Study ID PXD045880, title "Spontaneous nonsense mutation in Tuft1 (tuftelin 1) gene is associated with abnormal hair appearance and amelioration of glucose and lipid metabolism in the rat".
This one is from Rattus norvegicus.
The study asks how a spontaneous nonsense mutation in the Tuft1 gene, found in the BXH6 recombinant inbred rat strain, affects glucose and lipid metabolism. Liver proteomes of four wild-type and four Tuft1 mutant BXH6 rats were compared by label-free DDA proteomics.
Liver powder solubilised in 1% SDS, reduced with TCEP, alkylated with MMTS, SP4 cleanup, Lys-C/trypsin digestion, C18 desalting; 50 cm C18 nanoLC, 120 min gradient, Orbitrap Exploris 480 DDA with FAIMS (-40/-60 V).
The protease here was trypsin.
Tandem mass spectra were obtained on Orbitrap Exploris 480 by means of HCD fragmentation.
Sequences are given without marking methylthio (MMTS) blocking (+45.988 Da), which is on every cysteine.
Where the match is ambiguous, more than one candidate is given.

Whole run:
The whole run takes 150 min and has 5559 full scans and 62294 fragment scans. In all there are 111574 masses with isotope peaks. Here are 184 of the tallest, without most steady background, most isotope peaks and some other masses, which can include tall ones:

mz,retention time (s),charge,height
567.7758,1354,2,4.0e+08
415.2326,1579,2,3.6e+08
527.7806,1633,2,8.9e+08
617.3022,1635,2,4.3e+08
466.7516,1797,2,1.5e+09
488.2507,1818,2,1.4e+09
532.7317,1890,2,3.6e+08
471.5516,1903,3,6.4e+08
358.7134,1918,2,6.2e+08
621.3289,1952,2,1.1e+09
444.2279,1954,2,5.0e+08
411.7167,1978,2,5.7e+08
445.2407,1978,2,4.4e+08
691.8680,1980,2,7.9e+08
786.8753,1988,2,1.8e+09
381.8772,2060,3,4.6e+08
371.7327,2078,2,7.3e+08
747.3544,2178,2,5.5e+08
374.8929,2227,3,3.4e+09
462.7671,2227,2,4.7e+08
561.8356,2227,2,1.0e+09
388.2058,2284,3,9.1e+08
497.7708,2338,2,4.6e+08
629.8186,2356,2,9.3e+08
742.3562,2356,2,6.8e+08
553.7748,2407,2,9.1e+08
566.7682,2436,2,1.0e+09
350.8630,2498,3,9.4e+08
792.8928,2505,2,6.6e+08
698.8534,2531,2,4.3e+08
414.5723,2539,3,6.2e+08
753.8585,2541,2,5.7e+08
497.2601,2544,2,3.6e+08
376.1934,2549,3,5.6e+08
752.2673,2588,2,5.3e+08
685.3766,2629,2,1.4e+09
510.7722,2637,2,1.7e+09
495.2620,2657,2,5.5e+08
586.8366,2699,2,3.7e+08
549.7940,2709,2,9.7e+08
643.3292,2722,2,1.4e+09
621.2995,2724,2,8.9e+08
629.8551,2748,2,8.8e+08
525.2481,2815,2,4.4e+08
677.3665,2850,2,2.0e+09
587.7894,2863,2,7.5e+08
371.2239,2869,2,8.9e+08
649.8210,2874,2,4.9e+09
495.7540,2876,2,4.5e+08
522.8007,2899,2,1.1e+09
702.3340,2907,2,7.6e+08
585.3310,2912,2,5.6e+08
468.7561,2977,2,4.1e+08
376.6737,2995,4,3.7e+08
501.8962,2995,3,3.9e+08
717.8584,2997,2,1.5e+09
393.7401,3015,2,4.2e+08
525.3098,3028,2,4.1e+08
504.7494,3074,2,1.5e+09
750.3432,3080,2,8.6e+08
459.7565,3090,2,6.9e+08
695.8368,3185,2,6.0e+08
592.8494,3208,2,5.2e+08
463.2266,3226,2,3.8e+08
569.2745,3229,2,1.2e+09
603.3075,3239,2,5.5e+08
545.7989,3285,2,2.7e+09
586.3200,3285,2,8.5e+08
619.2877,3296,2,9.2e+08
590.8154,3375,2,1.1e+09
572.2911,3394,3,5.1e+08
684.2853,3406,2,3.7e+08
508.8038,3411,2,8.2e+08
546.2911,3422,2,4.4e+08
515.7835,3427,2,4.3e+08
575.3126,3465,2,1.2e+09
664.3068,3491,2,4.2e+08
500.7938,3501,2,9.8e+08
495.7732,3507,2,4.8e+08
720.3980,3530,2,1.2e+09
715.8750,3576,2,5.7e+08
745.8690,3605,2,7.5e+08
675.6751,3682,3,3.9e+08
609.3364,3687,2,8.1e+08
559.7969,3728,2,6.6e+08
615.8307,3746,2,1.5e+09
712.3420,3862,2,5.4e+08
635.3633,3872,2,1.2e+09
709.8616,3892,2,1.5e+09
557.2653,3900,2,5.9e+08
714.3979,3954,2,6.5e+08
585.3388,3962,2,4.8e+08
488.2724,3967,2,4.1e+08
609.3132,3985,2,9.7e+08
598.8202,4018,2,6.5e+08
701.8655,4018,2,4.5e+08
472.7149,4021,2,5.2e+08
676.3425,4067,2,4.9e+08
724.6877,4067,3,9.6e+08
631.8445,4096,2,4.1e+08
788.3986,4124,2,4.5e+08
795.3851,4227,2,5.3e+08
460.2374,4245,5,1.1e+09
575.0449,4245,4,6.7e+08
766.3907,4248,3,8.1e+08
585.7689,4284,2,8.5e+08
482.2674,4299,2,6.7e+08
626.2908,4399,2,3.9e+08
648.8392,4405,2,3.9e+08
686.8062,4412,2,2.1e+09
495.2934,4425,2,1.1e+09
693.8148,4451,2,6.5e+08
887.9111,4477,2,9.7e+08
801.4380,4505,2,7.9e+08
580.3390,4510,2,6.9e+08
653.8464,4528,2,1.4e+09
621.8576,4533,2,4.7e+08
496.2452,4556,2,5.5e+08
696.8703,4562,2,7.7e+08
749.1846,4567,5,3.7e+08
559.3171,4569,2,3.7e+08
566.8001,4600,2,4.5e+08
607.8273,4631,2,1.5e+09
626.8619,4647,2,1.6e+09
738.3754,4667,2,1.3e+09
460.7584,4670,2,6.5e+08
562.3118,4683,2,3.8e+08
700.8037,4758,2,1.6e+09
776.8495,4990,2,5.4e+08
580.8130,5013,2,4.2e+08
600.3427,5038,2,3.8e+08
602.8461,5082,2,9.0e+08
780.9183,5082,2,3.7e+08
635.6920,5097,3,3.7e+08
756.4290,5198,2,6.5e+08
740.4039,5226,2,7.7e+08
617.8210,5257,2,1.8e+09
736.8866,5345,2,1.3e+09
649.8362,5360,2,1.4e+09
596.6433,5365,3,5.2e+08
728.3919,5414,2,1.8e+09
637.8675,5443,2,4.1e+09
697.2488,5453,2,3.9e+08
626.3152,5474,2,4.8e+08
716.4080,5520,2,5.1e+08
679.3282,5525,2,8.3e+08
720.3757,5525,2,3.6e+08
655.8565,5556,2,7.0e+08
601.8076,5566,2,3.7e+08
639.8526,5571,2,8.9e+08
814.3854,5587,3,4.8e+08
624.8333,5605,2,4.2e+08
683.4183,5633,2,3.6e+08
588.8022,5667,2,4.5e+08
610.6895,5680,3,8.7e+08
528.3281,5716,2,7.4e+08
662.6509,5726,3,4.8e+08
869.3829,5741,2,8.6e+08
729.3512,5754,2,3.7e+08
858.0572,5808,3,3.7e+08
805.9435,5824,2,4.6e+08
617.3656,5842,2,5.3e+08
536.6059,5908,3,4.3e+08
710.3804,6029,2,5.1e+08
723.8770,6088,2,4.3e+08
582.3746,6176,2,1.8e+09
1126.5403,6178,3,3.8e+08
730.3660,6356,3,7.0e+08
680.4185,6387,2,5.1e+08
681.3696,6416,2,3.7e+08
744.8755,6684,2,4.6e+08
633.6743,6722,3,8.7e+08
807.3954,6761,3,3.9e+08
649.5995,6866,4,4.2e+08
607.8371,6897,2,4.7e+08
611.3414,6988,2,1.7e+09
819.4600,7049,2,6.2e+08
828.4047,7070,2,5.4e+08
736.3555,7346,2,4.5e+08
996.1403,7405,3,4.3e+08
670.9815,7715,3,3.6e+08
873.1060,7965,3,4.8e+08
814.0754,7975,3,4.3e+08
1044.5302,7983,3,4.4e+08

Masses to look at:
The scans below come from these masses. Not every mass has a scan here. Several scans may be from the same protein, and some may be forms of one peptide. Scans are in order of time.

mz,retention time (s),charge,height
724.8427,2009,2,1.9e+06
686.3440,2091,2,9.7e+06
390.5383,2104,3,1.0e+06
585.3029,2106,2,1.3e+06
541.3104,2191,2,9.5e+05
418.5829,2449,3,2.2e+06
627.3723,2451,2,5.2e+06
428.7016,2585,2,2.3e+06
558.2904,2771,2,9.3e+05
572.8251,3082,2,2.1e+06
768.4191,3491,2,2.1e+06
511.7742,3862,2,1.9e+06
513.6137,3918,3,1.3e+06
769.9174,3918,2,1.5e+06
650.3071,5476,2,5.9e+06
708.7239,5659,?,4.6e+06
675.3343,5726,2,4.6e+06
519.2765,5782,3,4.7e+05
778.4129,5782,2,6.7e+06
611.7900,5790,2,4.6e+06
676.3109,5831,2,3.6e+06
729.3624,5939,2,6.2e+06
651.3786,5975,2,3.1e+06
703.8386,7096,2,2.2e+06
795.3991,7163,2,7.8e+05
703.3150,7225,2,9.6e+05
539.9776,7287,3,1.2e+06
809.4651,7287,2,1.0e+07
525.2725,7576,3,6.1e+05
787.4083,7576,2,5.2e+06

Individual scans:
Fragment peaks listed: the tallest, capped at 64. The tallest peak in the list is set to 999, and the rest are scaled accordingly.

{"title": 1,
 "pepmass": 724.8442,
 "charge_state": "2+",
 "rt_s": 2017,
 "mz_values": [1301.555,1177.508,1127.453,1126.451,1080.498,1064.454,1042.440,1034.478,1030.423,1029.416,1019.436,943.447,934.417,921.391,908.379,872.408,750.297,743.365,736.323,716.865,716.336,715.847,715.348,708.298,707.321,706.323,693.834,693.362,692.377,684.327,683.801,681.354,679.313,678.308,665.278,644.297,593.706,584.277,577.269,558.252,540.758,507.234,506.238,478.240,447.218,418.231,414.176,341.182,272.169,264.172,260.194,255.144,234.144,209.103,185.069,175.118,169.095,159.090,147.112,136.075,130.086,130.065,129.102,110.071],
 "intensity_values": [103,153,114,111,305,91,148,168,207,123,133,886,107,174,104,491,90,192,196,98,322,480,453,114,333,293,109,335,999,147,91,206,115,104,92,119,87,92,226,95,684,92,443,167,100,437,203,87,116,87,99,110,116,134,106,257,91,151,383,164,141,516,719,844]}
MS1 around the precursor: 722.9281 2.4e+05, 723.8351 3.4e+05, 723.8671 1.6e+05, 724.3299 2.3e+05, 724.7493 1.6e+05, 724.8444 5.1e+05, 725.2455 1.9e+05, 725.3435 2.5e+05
Peak annotations:
- 175.118: y1
- 272.169: y2
- 644.297: y5
- 743.365: y6
- 872.408: y7
- 943.447: y8
- 1080.498: y9
- 540.758: y9^2
- 506.238: b5
- 577.269: b6
- 706.323: b7
- 934.417: b9
- 1177.508: b11
- 255.144: y2-NH3
- 478.240: a5
- 716.336: prec-NH3^2
- 209.103: HA internal
- 110.071: imm(H)
Peptide call: (pyro)-QGTVHAEVEENPR - near certain

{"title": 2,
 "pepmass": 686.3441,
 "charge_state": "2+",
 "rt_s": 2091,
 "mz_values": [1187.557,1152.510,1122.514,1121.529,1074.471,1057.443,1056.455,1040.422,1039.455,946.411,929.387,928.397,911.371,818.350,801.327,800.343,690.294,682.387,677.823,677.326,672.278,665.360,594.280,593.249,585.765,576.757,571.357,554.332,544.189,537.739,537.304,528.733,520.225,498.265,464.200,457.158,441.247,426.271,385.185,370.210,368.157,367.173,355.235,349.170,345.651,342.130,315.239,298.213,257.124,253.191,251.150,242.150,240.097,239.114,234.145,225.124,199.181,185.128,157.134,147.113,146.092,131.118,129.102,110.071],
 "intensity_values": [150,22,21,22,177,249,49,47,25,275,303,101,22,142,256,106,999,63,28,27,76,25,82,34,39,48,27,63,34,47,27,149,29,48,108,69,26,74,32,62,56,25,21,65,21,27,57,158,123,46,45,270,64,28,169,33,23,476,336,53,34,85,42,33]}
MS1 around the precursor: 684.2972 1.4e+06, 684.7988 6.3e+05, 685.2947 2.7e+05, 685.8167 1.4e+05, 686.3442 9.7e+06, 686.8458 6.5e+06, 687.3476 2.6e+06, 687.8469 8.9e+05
Peak annotations:
- 147.113: y1
- 234.145: y2
- 349.170: y3
- 464.200: y4
- 690.294: y6
- 345.651: y6^2
- 818.350: y7
- 946.411: y8
- 1074.471: y9
- 537.739: y9^2
- 1187.557: y10
- 594.280: y10^2
- 185.128: b2
- 298.213: b3
- 426.271: b4
- 554.332: b5
- 682.387: b6
- 129.102: y1-H2O
- 672.278: y6-H2O
- 800.343: y7-H2O
- 801.327: y7-NH3
- 928.397: y8-H2O
- 929.387: y8-NH3
- 1056.455: y9-H2O
- 1057.443: y9-NH3
- 528.733: y9-H2O^2
- 585.765: y10-NH3^2
- 537.304: b5-NH3
- 665.360: b6-NH3
- 157.134: a2
- 677.823: prec-NH3^2
- 242.150: LQ internal
- 257.124: QQ internal
- 342.130: PED internal
- 355.235: LLQ internal
- 370.210: LQQ internal
- 385.185: QQQ internal
- 457.158: PEDD internal
- 498.265: LQQQ internal
- 544.189: PEDDS internal
Peptide call: ALLQQQPEDDSK - near certain

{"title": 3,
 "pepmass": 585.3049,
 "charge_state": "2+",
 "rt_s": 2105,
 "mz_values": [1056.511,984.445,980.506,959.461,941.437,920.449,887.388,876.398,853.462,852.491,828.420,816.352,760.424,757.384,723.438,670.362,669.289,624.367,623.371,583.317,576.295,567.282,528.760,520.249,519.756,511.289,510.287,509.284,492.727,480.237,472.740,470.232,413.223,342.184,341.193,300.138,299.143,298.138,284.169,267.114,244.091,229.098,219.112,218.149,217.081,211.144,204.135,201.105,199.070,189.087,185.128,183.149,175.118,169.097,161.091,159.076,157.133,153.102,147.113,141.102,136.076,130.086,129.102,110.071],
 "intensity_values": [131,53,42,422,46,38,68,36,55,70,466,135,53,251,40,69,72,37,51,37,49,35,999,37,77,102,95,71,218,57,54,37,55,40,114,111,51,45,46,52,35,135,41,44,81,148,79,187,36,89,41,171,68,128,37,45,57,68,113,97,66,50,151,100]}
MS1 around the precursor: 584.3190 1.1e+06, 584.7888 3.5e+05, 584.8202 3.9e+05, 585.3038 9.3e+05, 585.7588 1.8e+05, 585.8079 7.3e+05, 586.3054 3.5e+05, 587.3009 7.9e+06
Peak annotations:
- 147.113: y1
- 204.135: y2
- 341.193: y3
- 470.232: y4
- 583.317: y5
- 757.384: y7
- 828.420: y8
- 959.461: y9
- 480.237: y9^2
- 1056.511: y10
- 528.760: y10^2
- 211.144: b2
- 342.184: b3
- 413.223: b4
- 129.102: y1-H2O
- 130.086: y1-NH3
- 519.756: y10-H2O^2
- 520.249: y10-NH3^2
- 183.149: a2
- 576.295: prec-H2O^2
- 159.076: AS internal
- 201.105: PM-CO internal
- 229.098: PM internal
- 300.138: PMA internal
- 110.071: imm(H)
Peptide call: LPMASSLEHGK - near certain

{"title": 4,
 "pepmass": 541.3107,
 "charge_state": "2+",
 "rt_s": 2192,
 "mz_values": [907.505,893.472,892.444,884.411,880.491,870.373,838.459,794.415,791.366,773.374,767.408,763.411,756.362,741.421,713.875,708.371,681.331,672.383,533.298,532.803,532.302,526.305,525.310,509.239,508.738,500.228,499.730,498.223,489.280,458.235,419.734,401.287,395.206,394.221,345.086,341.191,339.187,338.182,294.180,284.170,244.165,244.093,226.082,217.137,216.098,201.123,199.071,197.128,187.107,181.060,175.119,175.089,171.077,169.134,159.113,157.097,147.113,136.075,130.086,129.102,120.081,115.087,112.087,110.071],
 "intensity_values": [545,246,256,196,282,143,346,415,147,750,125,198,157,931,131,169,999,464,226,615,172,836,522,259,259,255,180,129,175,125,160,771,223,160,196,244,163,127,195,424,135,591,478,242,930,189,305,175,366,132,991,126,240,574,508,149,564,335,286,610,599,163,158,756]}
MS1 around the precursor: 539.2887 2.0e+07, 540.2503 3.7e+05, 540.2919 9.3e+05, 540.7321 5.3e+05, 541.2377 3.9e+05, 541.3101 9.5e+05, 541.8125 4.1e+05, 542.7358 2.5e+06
Peak annotations: no assignments
Peptide call: no reliable match

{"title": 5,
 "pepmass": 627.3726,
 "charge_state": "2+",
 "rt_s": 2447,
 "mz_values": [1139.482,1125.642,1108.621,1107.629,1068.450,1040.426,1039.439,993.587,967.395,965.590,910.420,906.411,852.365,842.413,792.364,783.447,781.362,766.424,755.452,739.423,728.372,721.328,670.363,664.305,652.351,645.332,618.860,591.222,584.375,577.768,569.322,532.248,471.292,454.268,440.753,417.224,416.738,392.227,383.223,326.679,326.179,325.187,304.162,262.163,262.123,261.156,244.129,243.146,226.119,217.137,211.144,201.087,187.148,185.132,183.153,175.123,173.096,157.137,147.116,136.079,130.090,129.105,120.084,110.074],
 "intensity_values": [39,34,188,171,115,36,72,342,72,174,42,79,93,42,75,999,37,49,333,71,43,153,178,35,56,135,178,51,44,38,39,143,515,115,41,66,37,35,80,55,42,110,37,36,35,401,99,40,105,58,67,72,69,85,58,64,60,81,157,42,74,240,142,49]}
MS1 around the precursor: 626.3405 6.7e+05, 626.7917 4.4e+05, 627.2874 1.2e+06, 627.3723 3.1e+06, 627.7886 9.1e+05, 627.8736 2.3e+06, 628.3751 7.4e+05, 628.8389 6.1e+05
Peak annotations:
- 261.156: y2
- 471.292: y4
- 584.375: y5
- 670.363: b6
- 783.447: b7
- 392.227: b7^2
- 440.753: b8^2
- 993.587: b9
- 1107.629: b10
- 243.146: y2-H2O
- 244.129: y2-NH3
- 454.268: y4-NH3
- 652.351: b6-H2O
- 326.679: b6-H2O^2
- 766.424: b7-NH3
- 383.223: b7-H2O^2
- 755.452: a7
- 965.590: a9
- 618.860: prec-NH3^2
- 211.144: LP internal
- 325.187: PLN internal
Peptide call: RQGNLTLPLNK - near certain
Probably co-isolated: EAFNM(ox)IDQNR/2 at m/z 627.28, with b2 201.087, y3 417.224, y4 532.248, y5 645.332, y6 792.364, y7 906.411

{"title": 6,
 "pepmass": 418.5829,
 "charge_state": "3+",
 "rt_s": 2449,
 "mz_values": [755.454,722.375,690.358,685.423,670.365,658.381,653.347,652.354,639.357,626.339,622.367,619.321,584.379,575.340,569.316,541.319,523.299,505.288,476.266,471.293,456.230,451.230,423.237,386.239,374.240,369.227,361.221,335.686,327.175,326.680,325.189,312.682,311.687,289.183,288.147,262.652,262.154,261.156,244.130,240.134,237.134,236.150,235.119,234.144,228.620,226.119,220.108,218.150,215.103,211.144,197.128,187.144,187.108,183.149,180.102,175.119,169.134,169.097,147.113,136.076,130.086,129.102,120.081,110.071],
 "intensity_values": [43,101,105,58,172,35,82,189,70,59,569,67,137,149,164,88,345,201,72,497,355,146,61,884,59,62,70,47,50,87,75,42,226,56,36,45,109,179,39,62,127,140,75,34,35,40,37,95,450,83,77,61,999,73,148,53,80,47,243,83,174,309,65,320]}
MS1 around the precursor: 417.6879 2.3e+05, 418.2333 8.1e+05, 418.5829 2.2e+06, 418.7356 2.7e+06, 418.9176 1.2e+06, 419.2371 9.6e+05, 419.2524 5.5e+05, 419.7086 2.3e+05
Same neutral mass as scan 5, at another charge and at about the same time. The peaks in common include scan 5's b6, y2, y4 and y5.
Peak annotations:
- 147.113: y1
- 261.156: y2
- 374.240: y3
- 471.293: y4
- 236.150: y4^2
- 584.379: y5
- 685.423: y6
- 456.230: b4
- 228.620: b4^2
- 569.316: b5
- 670.365: b6
- 335.686: b6^2
- 129.102: y1-H2O
- 130.086: y1-NH3
- 244.130: y2-NH3
- 220.108: b4-NH3^2
- 652.354: b6-H2O
- 326.680: b6-H2O^2
- 327.175: b6-NH3^2
- 541.319: a5
- 325.189: PLN internal
Peptide call: RQGNLTLPLNK - near certain

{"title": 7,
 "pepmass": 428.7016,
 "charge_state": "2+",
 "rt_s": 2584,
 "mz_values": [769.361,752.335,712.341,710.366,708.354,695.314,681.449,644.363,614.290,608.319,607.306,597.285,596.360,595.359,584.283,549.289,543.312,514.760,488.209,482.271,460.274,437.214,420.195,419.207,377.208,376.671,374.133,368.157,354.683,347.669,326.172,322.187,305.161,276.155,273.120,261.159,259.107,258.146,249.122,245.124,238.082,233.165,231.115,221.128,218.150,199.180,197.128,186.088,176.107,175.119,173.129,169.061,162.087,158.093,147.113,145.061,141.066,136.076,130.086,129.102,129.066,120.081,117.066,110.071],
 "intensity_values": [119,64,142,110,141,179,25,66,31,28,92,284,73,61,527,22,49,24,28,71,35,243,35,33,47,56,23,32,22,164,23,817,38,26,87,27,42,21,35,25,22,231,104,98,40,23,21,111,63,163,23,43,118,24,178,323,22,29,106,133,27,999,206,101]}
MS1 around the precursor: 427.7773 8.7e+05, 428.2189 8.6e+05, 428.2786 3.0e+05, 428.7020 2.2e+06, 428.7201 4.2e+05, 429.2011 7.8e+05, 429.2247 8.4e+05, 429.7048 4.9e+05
Peak annotations:
- 175.119: y1
- 322.187: y2
- 437.214: y3
- 584.283: y4
- 712.341: y5
- 769.361: y6
- 145.061: b2
- 273.120: b3
- 158.093: y1-NH3
- 305.161: y2-NH3
- 419.207: y3-H2O
- 695.314: y5-NH3
- 347.669: y5-H2O^2
- 752.335: y6-NH3
- 376.671: y6-NH3^2
- 117.066: a2
- 245.124: a3
- 186.088: GQ internal
- 120.081: imm(F)
Peptide call: SGQFDFR - near certain

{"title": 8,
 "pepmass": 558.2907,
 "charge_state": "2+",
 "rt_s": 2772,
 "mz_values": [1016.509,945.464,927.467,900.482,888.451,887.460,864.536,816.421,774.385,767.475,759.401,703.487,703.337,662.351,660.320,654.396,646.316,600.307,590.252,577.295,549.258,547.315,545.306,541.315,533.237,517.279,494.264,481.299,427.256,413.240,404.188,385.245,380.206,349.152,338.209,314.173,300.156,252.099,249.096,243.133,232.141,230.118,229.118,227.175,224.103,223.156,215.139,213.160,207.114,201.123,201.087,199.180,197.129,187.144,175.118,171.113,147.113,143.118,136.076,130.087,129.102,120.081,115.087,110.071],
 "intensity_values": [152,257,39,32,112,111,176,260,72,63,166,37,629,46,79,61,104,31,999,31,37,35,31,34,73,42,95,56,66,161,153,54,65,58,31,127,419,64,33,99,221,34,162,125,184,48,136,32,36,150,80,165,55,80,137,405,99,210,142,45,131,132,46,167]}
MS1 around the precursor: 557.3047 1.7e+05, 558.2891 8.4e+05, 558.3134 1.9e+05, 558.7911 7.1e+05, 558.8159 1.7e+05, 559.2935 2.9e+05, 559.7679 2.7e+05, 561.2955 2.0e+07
Peak annotations:
- 175.118: y1
- 232.141: y2
- 404.188: y4
- 533.237: y5
- 590.252: y6
- 703.337: y7
- 816.421: y8
- 945.464: y9
- 1016.509: y10
- 171.113: b2
- 300.156: b3
- 413.240: b4
- 143.118: a2
- 385.245: a4
- 199.180: LL-CO internal
- 201.087: AE internal
- 215.139: EL-CO internal
- 227.175: LL internal
- 243.133: EL internal
- 314.173: AEL internal
- 427.256: AELL internal
Peptide call: VAELLGEGDGR - near certain

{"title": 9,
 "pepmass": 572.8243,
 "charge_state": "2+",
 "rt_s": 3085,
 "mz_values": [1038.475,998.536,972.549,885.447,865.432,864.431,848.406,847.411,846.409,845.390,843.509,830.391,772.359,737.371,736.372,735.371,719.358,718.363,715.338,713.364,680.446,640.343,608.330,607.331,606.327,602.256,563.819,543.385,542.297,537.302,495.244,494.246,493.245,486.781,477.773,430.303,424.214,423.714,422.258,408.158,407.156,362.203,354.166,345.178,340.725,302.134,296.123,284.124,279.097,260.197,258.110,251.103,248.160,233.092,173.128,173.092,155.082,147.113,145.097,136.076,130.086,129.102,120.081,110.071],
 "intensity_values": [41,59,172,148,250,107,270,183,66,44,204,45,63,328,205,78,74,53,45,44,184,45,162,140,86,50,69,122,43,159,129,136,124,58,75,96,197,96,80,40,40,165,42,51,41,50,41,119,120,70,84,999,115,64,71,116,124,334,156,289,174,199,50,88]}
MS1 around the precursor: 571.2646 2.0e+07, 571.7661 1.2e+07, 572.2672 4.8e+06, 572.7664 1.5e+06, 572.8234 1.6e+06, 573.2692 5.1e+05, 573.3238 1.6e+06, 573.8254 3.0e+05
Peak annotations:
- 147.113: y1
- 260.197: y2
- 430.303: y4
- 543.385: y5
- 680.446: y6
- 340.725: y6^2
- 843.509: y7
- 422.258: y7^2
- 972.549: y8
- 486.781: y8^2
- 537.302: y9^2
- 173.092: b2
- 302.134: b3
- 602.256: b5
- 715.338: b6
- 772.359: b7
- 885.447: b8
- 998.536: b9
- 129.102: y1-H2O
- 130.086: y1-NH3
- 477.773: y8-H2O^2
- 155.082: b2-H2O
- 284.124: b3-H2O
- 145.097: a2
- 563.819: prec-H2O^2
- 110.071: imm(H)
- 136.076: imm(Y)
Peptide call: ATEYHLGLLK - near certain

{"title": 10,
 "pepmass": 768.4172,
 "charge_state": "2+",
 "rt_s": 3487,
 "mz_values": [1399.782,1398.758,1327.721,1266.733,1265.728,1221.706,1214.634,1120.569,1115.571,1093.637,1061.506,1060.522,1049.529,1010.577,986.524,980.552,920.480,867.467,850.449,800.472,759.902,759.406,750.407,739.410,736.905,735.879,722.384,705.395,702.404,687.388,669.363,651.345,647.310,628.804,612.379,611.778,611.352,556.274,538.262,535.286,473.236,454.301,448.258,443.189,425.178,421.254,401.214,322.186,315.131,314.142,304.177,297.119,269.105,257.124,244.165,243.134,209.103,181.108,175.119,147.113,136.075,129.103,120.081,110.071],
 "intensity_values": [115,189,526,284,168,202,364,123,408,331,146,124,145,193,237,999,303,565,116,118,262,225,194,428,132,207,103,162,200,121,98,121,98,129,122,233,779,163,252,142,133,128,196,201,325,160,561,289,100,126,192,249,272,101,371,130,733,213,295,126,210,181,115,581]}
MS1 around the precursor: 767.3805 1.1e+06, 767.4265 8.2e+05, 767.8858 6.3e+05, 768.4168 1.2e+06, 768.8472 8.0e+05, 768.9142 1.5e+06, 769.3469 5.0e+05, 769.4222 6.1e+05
Peak annotations:
- 175.119: y1
- 800.472: y7
- 986.524: y9
- 1115.571: y10
- 1214.634: y11
- 1327.721: y12
- 1398.758: y13
- 209.103: b2
- 322.186: b3
- 421.254: b4
- 920.480: b9
- 669.363: y6-H2O
- 304.177: b3-H2O
- 181.108: a2
- 759.406: prec-H2O^2
- 759.902: prec-NH3^2
- 110.071: imm(H)
Peptide call: HALVEADIAIQAER - near certain
Probably co-isolated: EGQQILQQPLPER/2 at m/z 768.41, with b3 315.131, y3 401.214, b4 443.189, b5 556.274, y5 611.352, y6 739.410, y7 867.467, y8 980.552, y9 1093.637

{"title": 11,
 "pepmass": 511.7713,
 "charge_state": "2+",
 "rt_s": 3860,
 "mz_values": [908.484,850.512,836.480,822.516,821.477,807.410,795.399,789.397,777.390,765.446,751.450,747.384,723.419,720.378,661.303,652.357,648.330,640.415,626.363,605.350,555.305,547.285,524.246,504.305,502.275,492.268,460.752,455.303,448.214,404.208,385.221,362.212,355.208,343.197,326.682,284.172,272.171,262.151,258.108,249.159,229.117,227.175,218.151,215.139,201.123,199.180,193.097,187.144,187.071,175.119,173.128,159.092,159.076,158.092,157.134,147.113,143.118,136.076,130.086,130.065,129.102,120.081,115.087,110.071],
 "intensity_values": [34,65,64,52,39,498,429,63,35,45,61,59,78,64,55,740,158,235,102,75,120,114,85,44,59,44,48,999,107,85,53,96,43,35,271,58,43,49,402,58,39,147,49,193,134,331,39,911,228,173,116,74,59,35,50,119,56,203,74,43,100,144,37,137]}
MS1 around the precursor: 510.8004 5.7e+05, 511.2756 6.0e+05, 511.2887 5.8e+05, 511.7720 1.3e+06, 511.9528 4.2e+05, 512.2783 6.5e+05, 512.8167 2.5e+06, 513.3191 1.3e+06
Peak annotations:
- 175.119: y1
- 272.171: y2
- 555.305: y4
- 652.357: y5
- 326.682: y5^2
- 765.446: y6
- 836.480: y7
- 187.071: b2
- 258.108: b3
- 158.092: y1-NH3
- 547.285: b6-H2O
- 159.076: a2
- 159.092: imm(W)
Peptide call: GEALPPWPR - very likely
Probably co-isolated: LIFTVGESR/2 at m/z 511.29, with b2 227.175, y2 262.151, y4 448.214, y6 648.330, y7 795.399, y8 908.484

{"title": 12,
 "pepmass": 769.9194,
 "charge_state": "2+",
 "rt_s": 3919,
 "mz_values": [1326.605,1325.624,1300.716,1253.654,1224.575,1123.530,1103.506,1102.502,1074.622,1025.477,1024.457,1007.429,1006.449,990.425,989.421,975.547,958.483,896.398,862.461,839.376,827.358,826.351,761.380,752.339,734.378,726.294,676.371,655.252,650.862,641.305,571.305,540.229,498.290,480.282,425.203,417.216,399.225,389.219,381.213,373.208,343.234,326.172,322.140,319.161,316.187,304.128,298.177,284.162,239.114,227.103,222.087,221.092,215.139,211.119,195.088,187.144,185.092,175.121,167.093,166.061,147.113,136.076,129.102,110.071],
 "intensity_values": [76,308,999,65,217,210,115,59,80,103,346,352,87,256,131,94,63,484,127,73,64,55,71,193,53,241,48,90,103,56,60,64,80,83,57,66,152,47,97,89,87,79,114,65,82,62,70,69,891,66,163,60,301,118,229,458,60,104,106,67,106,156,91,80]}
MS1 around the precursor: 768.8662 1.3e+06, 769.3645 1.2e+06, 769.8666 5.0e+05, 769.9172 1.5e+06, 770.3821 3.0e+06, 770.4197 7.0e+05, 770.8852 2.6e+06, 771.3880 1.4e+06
Peak annotations:
- 147.113: y1
- 343.234: y3
- 676.371: y6
- 862.461: y8
- 975.547: y9
- 1074.622: y10
- 1300.716: y12
- 650.862: y12^2
- 239.114: b2
- 129.102: y1-H2O
- 211.119: a2
- 326.172: PEV internal
- 110.071: imm(H)
Peptide call: THPEVISVFGEPVK - near certain

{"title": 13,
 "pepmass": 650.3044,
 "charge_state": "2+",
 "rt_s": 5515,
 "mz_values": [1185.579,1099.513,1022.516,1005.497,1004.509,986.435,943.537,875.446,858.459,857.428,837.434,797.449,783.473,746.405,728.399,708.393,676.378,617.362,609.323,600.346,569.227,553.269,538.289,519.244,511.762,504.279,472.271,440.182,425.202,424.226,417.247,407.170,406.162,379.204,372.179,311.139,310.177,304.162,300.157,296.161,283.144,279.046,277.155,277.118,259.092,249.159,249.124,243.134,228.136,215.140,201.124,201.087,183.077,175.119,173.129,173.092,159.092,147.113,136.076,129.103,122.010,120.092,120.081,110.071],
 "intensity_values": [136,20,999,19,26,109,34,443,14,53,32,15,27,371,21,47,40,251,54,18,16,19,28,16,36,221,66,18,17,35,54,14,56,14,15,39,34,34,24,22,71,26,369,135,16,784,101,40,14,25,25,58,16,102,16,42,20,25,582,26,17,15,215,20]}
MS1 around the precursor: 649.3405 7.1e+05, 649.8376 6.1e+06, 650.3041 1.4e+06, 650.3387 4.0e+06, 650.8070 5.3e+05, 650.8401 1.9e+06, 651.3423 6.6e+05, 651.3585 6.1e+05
Peak annotations:
- 147.113: y1
- 310.177: y2
- 425.202: y3
- 538.289: y4
- 609.323: y5
- 708.393: y6
- 837.434: y7
- 986.435: y8
- 1099.513: y9
- 201.087: b2
- 129.103: y1-H2O
- 183.077: b2-H2O
- 296.161: b3-H2O
- 173.092: a2
- 136.076: imm(Y)
Peptide call: EAICEVALDYK - near certain
Probably co-isolated: LYFEELSLER/2 at m/z 649.84, with y1 175.119, b2 277.155, y2 304.162, y3 417.247, y4 504.279, b4 553.269, y5 617.362, y6 746.405, y7 875.446, y8 1022.516, y9 1185.579

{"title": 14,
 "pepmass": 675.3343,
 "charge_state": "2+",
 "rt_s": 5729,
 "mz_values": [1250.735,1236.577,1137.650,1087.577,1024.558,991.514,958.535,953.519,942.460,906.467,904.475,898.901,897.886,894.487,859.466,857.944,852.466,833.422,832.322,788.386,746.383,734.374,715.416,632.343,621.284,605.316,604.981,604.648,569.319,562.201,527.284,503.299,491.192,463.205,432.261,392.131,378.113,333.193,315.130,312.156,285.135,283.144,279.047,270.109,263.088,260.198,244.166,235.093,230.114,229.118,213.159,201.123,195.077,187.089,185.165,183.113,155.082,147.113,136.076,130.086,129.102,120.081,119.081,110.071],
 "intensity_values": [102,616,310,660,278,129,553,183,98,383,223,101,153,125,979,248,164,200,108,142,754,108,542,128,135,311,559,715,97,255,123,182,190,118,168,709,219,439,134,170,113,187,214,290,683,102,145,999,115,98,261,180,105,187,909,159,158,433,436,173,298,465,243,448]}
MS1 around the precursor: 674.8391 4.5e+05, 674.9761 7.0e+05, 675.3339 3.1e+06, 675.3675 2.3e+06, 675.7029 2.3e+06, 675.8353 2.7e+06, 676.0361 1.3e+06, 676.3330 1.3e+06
Peak annotations:
- 147.113: y1
- 333.193: y2
- 432.261: y3
- 503.299: y4
- 632.343: y5
- 746.383: y6
- 859.466: y7
- 958.535: y8
- 1087.577: y9
- 1236.577: y10
- 263.088: b2
- 392.131: b3
- 129.102: y1-H2O
- 130.086: y1-NH3
- 235.093: a2
- 315.130: NEA internal
- 378.113: CEV internal
Peptide call: ICEVINEAVWK - near certain

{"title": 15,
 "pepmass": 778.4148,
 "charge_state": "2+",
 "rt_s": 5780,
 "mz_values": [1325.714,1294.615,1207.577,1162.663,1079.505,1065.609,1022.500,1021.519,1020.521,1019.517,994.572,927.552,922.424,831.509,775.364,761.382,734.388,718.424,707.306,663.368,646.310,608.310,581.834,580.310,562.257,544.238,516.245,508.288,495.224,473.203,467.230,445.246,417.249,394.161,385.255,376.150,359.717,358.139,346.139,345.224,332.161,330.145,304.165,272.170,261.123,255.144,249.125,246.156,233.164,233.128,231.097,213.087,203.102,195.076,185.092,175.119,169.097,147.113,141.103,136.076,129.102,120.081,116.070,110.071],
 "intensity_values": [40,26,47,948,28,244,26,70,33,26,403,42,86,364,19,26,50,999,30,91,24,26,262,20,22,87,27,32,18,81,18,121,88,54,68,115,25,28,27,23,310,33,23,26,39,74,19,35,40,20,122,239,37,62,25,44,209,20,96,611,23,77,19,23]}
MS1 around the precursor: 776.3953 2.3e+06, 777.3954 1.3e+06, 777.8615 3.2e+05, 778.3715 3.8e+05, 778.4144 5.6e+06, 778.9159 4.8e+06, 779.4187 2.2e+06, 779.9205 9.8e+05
Peak annotations:
- 175.119: y1
- 246.156: y2
- 345.224: y3
- 508.288: y4
- 718.424: y6
- 359.717: y6^2
- 831.509: y7
- 994.572: y8
- 1065.609: y9
- 1162.663: y10
- 581.834: y10^2
- 1325.714: y11
- 663.368: y11^2
- 231.097: b2
- 394.161: b3
- 213.087: b2-H2O
- 376.150: b3-H2O
- 473.203: b4-H2O
- 544.238: b5-H2O
- 707.306: b6-H2O
- 203.102: a2
- 141.103: PA-CO internal
- 169.097: PA internal
- 233.128: YP-CO internal
- 261.123: YP internal
- 332.161: YPA internal
- 445.246: PAYL internal
- 495.224: YPAY internal
- 136.076: imm(Y)
Peptide call: ETYPAYLPLYVAR - near certain

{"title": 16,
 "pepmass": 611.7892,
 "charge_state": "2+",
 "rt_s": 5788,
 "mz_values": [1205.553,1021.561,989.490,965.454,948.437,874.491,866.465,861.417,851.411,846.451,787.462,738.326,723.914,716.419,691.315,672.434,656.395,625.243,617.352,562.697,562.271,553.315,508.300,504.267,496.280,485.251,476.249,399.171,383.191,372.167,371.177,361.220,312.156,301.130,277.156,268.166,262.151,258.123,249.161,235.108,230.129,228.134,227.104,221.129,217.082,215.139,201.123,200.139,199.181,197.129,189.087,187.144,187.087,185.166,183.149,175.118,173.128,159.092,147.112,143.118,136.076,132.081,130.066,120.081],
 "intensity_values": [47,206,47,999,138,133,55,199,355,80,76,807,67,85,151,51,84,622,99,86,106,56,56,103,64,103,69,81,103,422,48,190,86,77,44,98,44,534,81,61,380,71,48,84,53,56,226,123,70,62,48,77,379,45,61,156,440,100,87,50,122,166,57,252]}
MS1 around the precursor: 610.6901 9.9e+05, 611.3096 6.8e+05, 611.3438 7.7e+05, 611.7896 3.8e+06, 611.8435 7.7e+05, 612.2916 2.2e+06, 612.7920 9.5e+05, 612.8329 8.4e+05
Peak annotations:
- 175.118: y1
- 262.151: y2
- 361.220: y3
- 476.249: y4
- 625.243: y5
- 738.326: y6
- 851.411: y7
- 965.454: y8
- 258.123: b2
- 372.167: b3
- 485.251: b4
- 230.129: a2
- 200.139: NL-CO internal
- 228.134: NL internal
- 301.130: WN internal
- 159.092: imm(W)
Peptide call: AWNLICDVSR - near certain
Probably co-isolated: SIFSAVLDELK/2 at m/z 611.34, with y1 147.112, b2 201.123, y4 504.267, y5 617.352, y6 716.419, y8 874.491, y9 1021.561

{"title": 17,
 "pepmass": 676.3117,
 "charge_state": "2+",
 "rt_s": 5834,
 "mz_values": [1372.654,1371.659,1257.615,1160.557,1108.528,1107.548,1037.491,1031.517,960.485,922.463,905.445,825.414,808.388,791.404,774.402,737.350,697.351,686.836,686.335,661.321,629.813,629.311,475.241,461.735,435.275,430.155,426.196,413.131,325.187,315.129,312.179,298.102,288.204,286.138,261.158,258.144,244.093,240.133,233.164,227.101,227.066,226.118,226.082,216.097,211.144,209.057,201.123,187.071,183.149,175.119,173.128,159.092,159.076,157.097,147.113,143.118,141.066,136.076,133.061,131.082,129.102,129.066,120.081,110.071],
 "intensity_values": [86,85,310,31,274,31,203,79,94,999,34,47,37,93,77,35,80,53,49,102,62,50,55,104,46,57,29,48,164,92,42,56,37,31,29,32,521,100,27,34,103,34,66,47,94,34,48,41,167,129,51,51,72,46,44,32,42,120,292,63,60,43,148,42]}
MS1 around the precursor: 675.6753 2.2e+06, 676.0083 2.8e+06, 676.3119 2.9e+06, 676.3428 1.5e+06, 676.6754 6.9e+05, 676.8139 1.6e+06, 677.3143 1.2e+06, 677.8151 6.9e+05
Peak annotations:
- 175.119: y1
- 288.204: y2
- 435.275: y3
- 697.351: y5
- 825.414: y6
- 922.463: y7
- 461.735: y7^2
- 1037.491: y8
- 1108.528: y9
- 244.093: b2
- 315.129: b3
- 430.155: b4
- 808.388: y6-NH3
- 905.445: y7-NH3
- 226.082: b2-H2O
- 227.066: b2-NH3
- 298.102: b3-NH3
- 413.131: b4-NH3
- 216.097: a2
- 159.076: AD-CO internal
- 187.071: AD internal
- 226.118: PQ internal
- 233.164: LF-CO internal
- 261.158: LF internal
- 120.081: imm(F)
Peptide call: DQADPQCLFLR - near certain

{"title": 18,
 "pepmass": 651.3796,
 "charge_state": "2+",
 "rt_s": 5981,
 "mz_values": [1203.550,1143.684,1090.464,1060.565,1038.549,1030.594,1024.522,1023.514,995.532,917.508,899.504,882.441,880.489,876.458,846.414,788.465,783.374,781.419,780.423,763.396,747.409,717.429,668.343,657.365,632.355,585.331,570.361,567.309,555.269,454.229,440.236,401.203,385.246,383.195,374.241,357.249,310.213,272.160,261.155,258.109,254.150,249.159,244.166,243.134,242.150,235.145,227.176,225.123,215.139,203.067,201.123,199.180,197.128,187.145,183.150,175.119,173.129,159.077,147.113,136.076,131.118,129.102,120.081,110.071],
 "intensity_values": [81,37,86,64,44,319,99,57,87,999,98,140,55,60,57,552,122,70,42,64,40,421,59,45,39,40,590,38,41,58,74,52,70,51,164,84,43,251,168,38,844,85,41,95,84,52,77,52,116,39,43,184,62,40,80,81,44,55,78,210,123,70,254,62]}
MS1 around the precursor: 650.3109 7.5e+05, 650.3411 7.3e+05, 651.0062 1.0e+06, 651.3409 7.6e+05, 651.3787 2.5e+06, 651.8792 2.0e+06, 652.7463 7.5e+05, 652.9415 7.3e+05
Peak annotations:
- 147.113: y1
- 261.155: y3
- 374.241: y4
- 570.361: y6
- 717.429: y7
- 788.465: y8
- 917.508: y9
- 1030.594: y10
- 1143.684: y11
- 159.077: b2
- 272.160: b3
- 385.246: b4
- 585.331: b6
- 129.102: y1-H2O
- 899.504: y9-H2O
- 254.150: b3-H2O
- 567.309: b6-H2O
- 244.166: a3
- 357.249: a4
- 187.145: TL-CO internal
- 197.128: PV internal
- 199.180: LI-CO internal
- 215.139: TL internal
- 225.123: IE-H2O internal
- 227.176: LI internal
- 243.134: IE internal
- 310.213: PVL internal
- 120.081: imm(F)
Peptide call: GTLIEAFPVLGGK - near certain

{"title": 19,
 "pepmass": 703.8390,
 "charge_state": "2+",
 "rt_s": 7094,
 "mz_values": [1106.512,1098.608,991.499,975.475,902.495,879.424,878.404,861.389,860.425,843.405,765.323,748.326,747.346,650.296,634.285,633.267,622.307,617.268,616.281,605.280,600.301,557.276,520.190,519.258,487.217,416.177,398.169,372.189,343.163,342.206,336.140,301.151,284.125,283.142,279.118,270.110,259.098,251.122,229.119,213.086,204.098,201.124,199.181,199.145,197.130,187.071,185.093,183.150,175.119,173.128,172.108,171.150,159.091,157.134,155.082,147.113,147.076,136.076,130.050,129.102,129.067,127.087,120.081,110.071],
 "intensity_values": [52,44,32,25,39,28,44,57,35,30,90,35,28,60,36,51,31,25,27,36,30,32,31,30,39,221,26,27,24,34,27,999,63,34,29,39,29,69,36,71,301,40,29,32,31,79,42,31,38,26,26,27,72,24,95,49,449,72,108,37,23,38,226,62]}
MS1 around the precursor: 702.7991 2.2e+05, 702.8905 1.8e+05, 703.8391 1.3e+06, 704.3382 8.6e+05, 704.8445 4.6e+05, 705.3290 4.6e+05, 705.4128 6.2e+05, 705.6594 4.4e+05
Peak annotations:
- 147.076: y1
- 204.098: y2
- 301.151: y3
- 416.177: y4
- 279.118: b2
- 336.140: b3
- 650.296: b6
- 765.323: b7
- 878.404: b8
- 991.499: b9
- 1106.512: b10
- 129.067: y1-H2O
- 130.050: y1-NH3
- 187.071: y2-NH3
- 283.142: y3-H2O
- 284.125: y3-NH3
- 398.169: y4-H2O
- 520.190: b5-NH3
- 633.267: b6-NH3
- 861.389: b8-NH3
- 251.122: a2
- 127.087: PG-CO internal
- 155.082: PG internal
- 185.093: DP-CO internal
- 201.124: LD-CO internal
- 213.086: DP internal
- 229.119: LD internal
- 270.110: DPG internal
- 343.163: NLD internal
- 372.189: GSNL internal
- 120.081: imm(F)
Peptide call: MFGSNLDLLDPGQ - near certain

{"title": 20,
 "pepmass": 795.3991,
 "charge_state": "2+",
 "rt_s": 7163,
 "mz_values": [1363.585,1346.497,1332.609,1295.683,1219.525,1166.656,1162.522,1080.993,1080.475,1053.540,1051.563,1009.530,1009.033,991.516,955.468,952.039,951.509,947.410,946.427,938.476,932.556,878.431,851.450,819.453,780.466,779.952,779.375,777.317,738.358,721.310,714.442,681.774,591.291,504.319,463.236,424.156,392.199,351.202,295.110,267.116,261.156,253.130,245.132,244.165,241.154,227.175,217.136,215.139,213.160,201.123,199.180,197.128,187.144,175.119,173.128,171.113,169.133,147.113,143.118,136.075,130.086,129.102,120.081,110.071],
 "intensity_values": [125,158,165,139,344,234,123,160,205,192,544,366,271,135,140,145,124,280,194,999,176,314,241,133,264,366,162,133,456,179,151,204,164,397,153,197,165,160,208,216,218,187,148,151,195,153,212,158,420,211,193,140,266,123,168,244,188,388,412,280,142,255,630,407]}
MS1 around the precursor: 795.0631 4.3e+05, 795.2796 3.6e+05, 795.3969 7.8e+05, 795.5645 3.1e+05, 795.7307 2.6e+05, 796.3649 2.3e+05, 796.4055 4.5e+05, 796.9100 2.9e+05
Peak annotations:
- 147.113: y1
- 504.319: y4
- 819.453: y7
- 932.556: y8
- 1166.656: y10
- 1295.683: y11
- 295.110: b2
- 424.156: b3
- 129.102: y1-H2O
- 130.086: y1-NH3
- 267.116: a2
- 120.081: imm(F)
Peptide call: M(ox)FESFIESVPLFK - near certain

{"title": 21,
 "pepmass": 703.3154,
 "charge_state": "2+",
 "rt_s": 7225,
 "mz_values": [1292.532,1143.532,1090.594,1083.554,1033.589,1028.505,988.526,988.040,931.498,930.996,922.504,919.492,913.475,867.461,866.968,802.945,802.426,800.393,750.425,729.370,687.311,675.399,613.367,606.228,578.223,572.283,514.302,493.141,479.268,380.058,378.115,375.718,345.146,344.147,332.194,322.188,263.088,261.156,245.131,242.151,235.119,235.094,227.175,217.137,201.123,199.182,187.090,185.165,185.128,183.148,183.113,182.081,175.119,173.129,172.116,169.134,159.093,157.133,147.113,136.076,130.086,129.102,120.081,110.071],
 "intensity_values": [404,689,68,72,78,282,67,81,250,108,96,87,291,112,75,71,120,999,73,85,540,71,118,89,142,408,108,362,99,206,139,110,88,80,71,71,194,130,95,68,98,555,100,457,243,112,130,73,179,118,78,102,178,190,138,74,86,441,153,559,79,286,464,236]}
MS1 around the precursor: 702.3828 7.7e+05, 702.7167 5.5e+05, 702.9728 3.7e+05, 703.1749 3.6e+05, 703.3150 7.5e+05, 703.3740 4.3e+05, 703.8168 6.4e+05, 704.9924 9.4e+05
Peak annotations:
- 175.119: y1
- 322.188: y2
- 572.283: y4
- 687.311: y5
- 800.393: y6
- 913.475: y7
- 1028.505: y8
- 1143.532: y9
- 1292.532: y10
- 263.088: b2
- 378.115: b3
- 493.141: b4
- 606.228: b5
- 235.094: a2
- 199.182: IL-CO internal
- 227.175: IL internal
- 344.147: DDI internal
- 380.058: CDD internal
- 120.081: imm(F)
- 136.076: imm(Y)
Peptide call: LCDDILDSYFR - near certain

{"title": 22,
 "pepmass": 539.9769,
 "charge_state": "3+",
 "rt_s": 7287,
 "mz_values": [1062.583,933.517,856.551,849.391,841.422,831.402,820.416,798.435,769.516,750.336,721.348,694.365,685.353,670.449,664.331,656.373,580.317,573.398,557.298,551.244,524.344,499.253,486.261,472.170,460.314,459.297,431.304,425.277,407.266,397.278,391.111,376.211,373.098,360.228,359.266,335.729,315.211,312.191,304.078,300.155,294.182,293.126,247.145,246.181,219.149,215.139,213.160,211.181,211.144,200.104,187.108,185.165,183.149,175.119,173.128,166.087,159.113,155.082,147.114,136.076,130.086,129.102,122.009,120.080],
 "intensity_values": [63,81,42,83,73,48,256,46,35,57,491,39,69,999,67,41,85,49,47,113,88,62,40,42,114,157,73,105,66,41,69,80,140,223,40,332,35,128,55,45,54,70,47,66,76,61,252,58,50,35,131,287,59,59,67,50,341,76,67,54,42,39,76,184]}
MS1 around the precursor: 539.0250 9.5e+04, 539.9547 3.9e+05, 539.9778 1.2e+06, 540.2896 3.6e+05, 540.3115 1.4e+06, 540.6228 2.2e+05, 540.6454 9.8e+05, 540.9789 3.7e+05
Peak annotations:
- 147.114: y1
- 246.181: y2
- 359.266: y3
- 460.314: y4
- 573.398: y5
- 670.449: y6
- 335.729: y6^2
- 769.516: y7
- 856.551: y8
- 580.317: y11^2
- 213.160: b2
- 360.228: b3
- 459.297: b4
- 129.102: y1-H2O
- 130.086: y1-NH3
- 185.165: a2
- 431.304: a4
- 155.082: PG internal
- 183.149: PL-CO internal
- 211.144: PL internal
- 215.139: LT internal
- 219.149: VF-CO internal
- 247.145: VF internal
- 294.182: PLT-H2O internal
- 304.078: PGC internal
- 312.191: PLT internal
- 391.111: PGCS internal
- 425.277: PLTI internal
- 524.344: PLTIV internal
- 120.080: imm(F)
Peptide call: IVFVPGCSVPLTIVK - near certain
Probably co-isolated: SVLDAAQIVGLNCLR/3 at m/z 539.96, with y1 175.119, b2 187.108, y4 551.244, y5 664.331, b7 685.353, y6 721.348, b8 798.435, y7 820.416

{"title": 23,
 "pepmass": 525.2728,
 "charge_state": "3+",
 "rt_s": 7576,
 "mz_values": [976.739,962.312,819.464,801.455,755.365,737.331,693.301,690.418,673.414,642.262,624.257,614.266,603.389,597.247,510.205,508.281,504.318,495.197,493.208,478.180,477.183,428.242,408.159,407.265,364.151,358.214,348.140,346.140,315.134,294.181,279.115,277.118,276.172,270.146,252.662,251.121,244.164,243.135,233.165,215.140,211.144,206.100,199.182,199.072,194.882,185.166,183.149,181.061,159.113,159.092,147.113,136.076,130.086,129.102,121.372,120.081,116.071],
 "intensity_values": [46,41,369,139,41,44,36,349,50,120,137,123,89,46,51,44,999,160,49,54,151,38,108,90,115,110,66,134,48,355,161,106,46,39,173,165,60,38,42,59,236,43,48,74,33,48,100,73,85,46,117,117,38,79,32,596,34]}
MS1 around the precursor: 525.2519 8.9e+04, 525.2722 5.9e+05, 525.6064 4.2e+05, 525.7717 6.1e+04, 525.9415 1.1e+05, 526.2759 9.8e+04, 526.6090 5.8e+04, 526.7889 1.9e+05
Against scan 20, this peptide measures about 15.99 Da lighter. Recurring here: scan 20's y1, y4 and y7. Moved by the same mass: scan 20's b2 to 279.115, b3 to 408.159.
Peak annotations:
- 147.113: y1
- 294.181: y2
- 407.265: y3
- 504.318: y4
- 252.662: y4^2
- 603.389: y5
- 690.418: y6
- 819.464: y7
- 279.115: b2
- 408.159: b3
- 495.197: b4
- 642.262: b5
- 129.102: y1-H2O
- 130.086: y1-NH3
- 276.172: y2-H2O
- 801.455: y7-H2O
- 477.183: b4-H2O
- 624.257: b5-H2O
- 737.331: b6-H2O
- 251.121: a2
- 614.266: a5
- 183.149: PL-CO internal
- 211.144: PL internal
- 215.140: IE-CO internal
- 243.135: IE internal
- 277.118: FE internal
- 346.140: FES-H2O internal
- 358.214: PLF internal
- 364.151: FES internal
- 120.081: imm(F)
Peptide call: MFESFIESVPLFK - near certain

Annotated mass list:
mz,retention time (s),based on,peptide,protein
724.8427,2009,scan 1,(pyro)-QGTVHAEVEENPR,Timm21
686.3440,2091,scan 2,ALLQQQPEDDSK,Srp68
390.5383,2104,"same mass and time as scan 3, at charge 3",LPMASSLEHGK,Sptbn2
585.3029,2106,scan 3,LPMASSLEHGK,Sptbn2
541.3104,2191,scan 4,unassigned,-
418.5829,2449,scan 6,RQGNLTLPLNK,Nadk2
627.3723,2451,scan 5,RQGNLTLPLNK,Nadk2
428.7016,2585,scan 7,SGQFDFR,Timm21
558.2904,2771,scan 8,VAELLGEGDGR,Klc4
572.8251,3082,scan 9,ATEYHLGLLK,Drg2
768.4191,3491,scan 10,HALVEADIAIQAER,Sptbn1
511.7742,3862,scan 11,GEALPPWPR,Slc25a42
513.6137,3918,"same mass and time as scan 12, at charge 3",THPEVISVFGEPVK,Timm21
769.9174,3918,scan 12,THPEVISVFGEPVK,Timm21
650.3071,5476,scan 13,EAICEVALDYK,Sptbn1
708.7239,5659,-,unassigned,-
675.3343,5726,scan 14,ICEVINEAVWK,Tpp2
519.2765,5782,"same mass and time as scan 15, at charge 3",ETYPAYLPLYVAR,Tpp2
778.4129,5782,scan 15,ETYPAYLPLYVAR,Tpp2
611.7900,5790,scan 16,AWNLICDVSR,Rars1
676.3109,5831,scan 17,DQADPQCLFLR,Sptbn2
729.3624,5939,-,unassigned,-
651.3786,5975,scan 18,GTLIEAFPVLGGK,Tpp2
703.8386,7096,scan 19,MFGSNLDLLDPGQ,Prkar2a
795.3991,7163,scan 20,M(ox)FESFIESVPLFK,Prkar2a
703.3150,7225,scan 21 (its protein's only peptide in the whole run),LCDDILDSYFR,Mtx3 (rests on one peptide)
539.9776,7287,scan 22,IVFVPGCSVPLTIVK,Rars1
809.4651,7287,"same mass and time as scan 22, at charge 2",IVFVPGCSVPLTIVK,Rars1
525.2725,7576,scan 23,MFESFIESVPLFK,Prkar2a
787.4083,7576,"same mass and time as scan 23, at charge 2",MFESFIESVPLFK,Prkar2a

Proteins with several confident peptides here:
- Scans 1, 7 and 12: 3 peptides of Mitochondrial import inner membrane translocase subunit Tim21 (Timm21, Q5U2X7). These scans cover residues 150-163 and 204-223 of its 245 residues.
- Scans 3 and 17: 2 peptides of Spectrin beta chain, non-erythrocytic 2 (Sptbn2, Q9QWN8). These scans cover residues 1134-1144 and 1508-1518 of its 2388 residues.
- Scans 10 and 13: 2 peptides of Spectrin beta chain (Sptbn1, A6JQC5). These scans cover residues 570-583 and 2258-2268 of its 2363 residues.
- Scans 14, 15 and 18: 3 peptides of Tripeptidyl-peptidase 2 (Tpp2, Q64560). These scans cover residues 341-351, 716-728 and 1047-1059 of its 1249 residues.
- Scans 16 and 22: 2 peptides of Arginine--tRNA ligase, cytoplasmic (Rars1, P40329). These scans cover residues 307-316 and 363-377 of its 660 residues.
- Scans 19, 20 and 23: 2 peptides of cAMP-dependent protein kinase type II-alpha regulatory subunit (Prkar2a, P12368). These scans cover residues 248-260 and 389-401 of its 401 residues.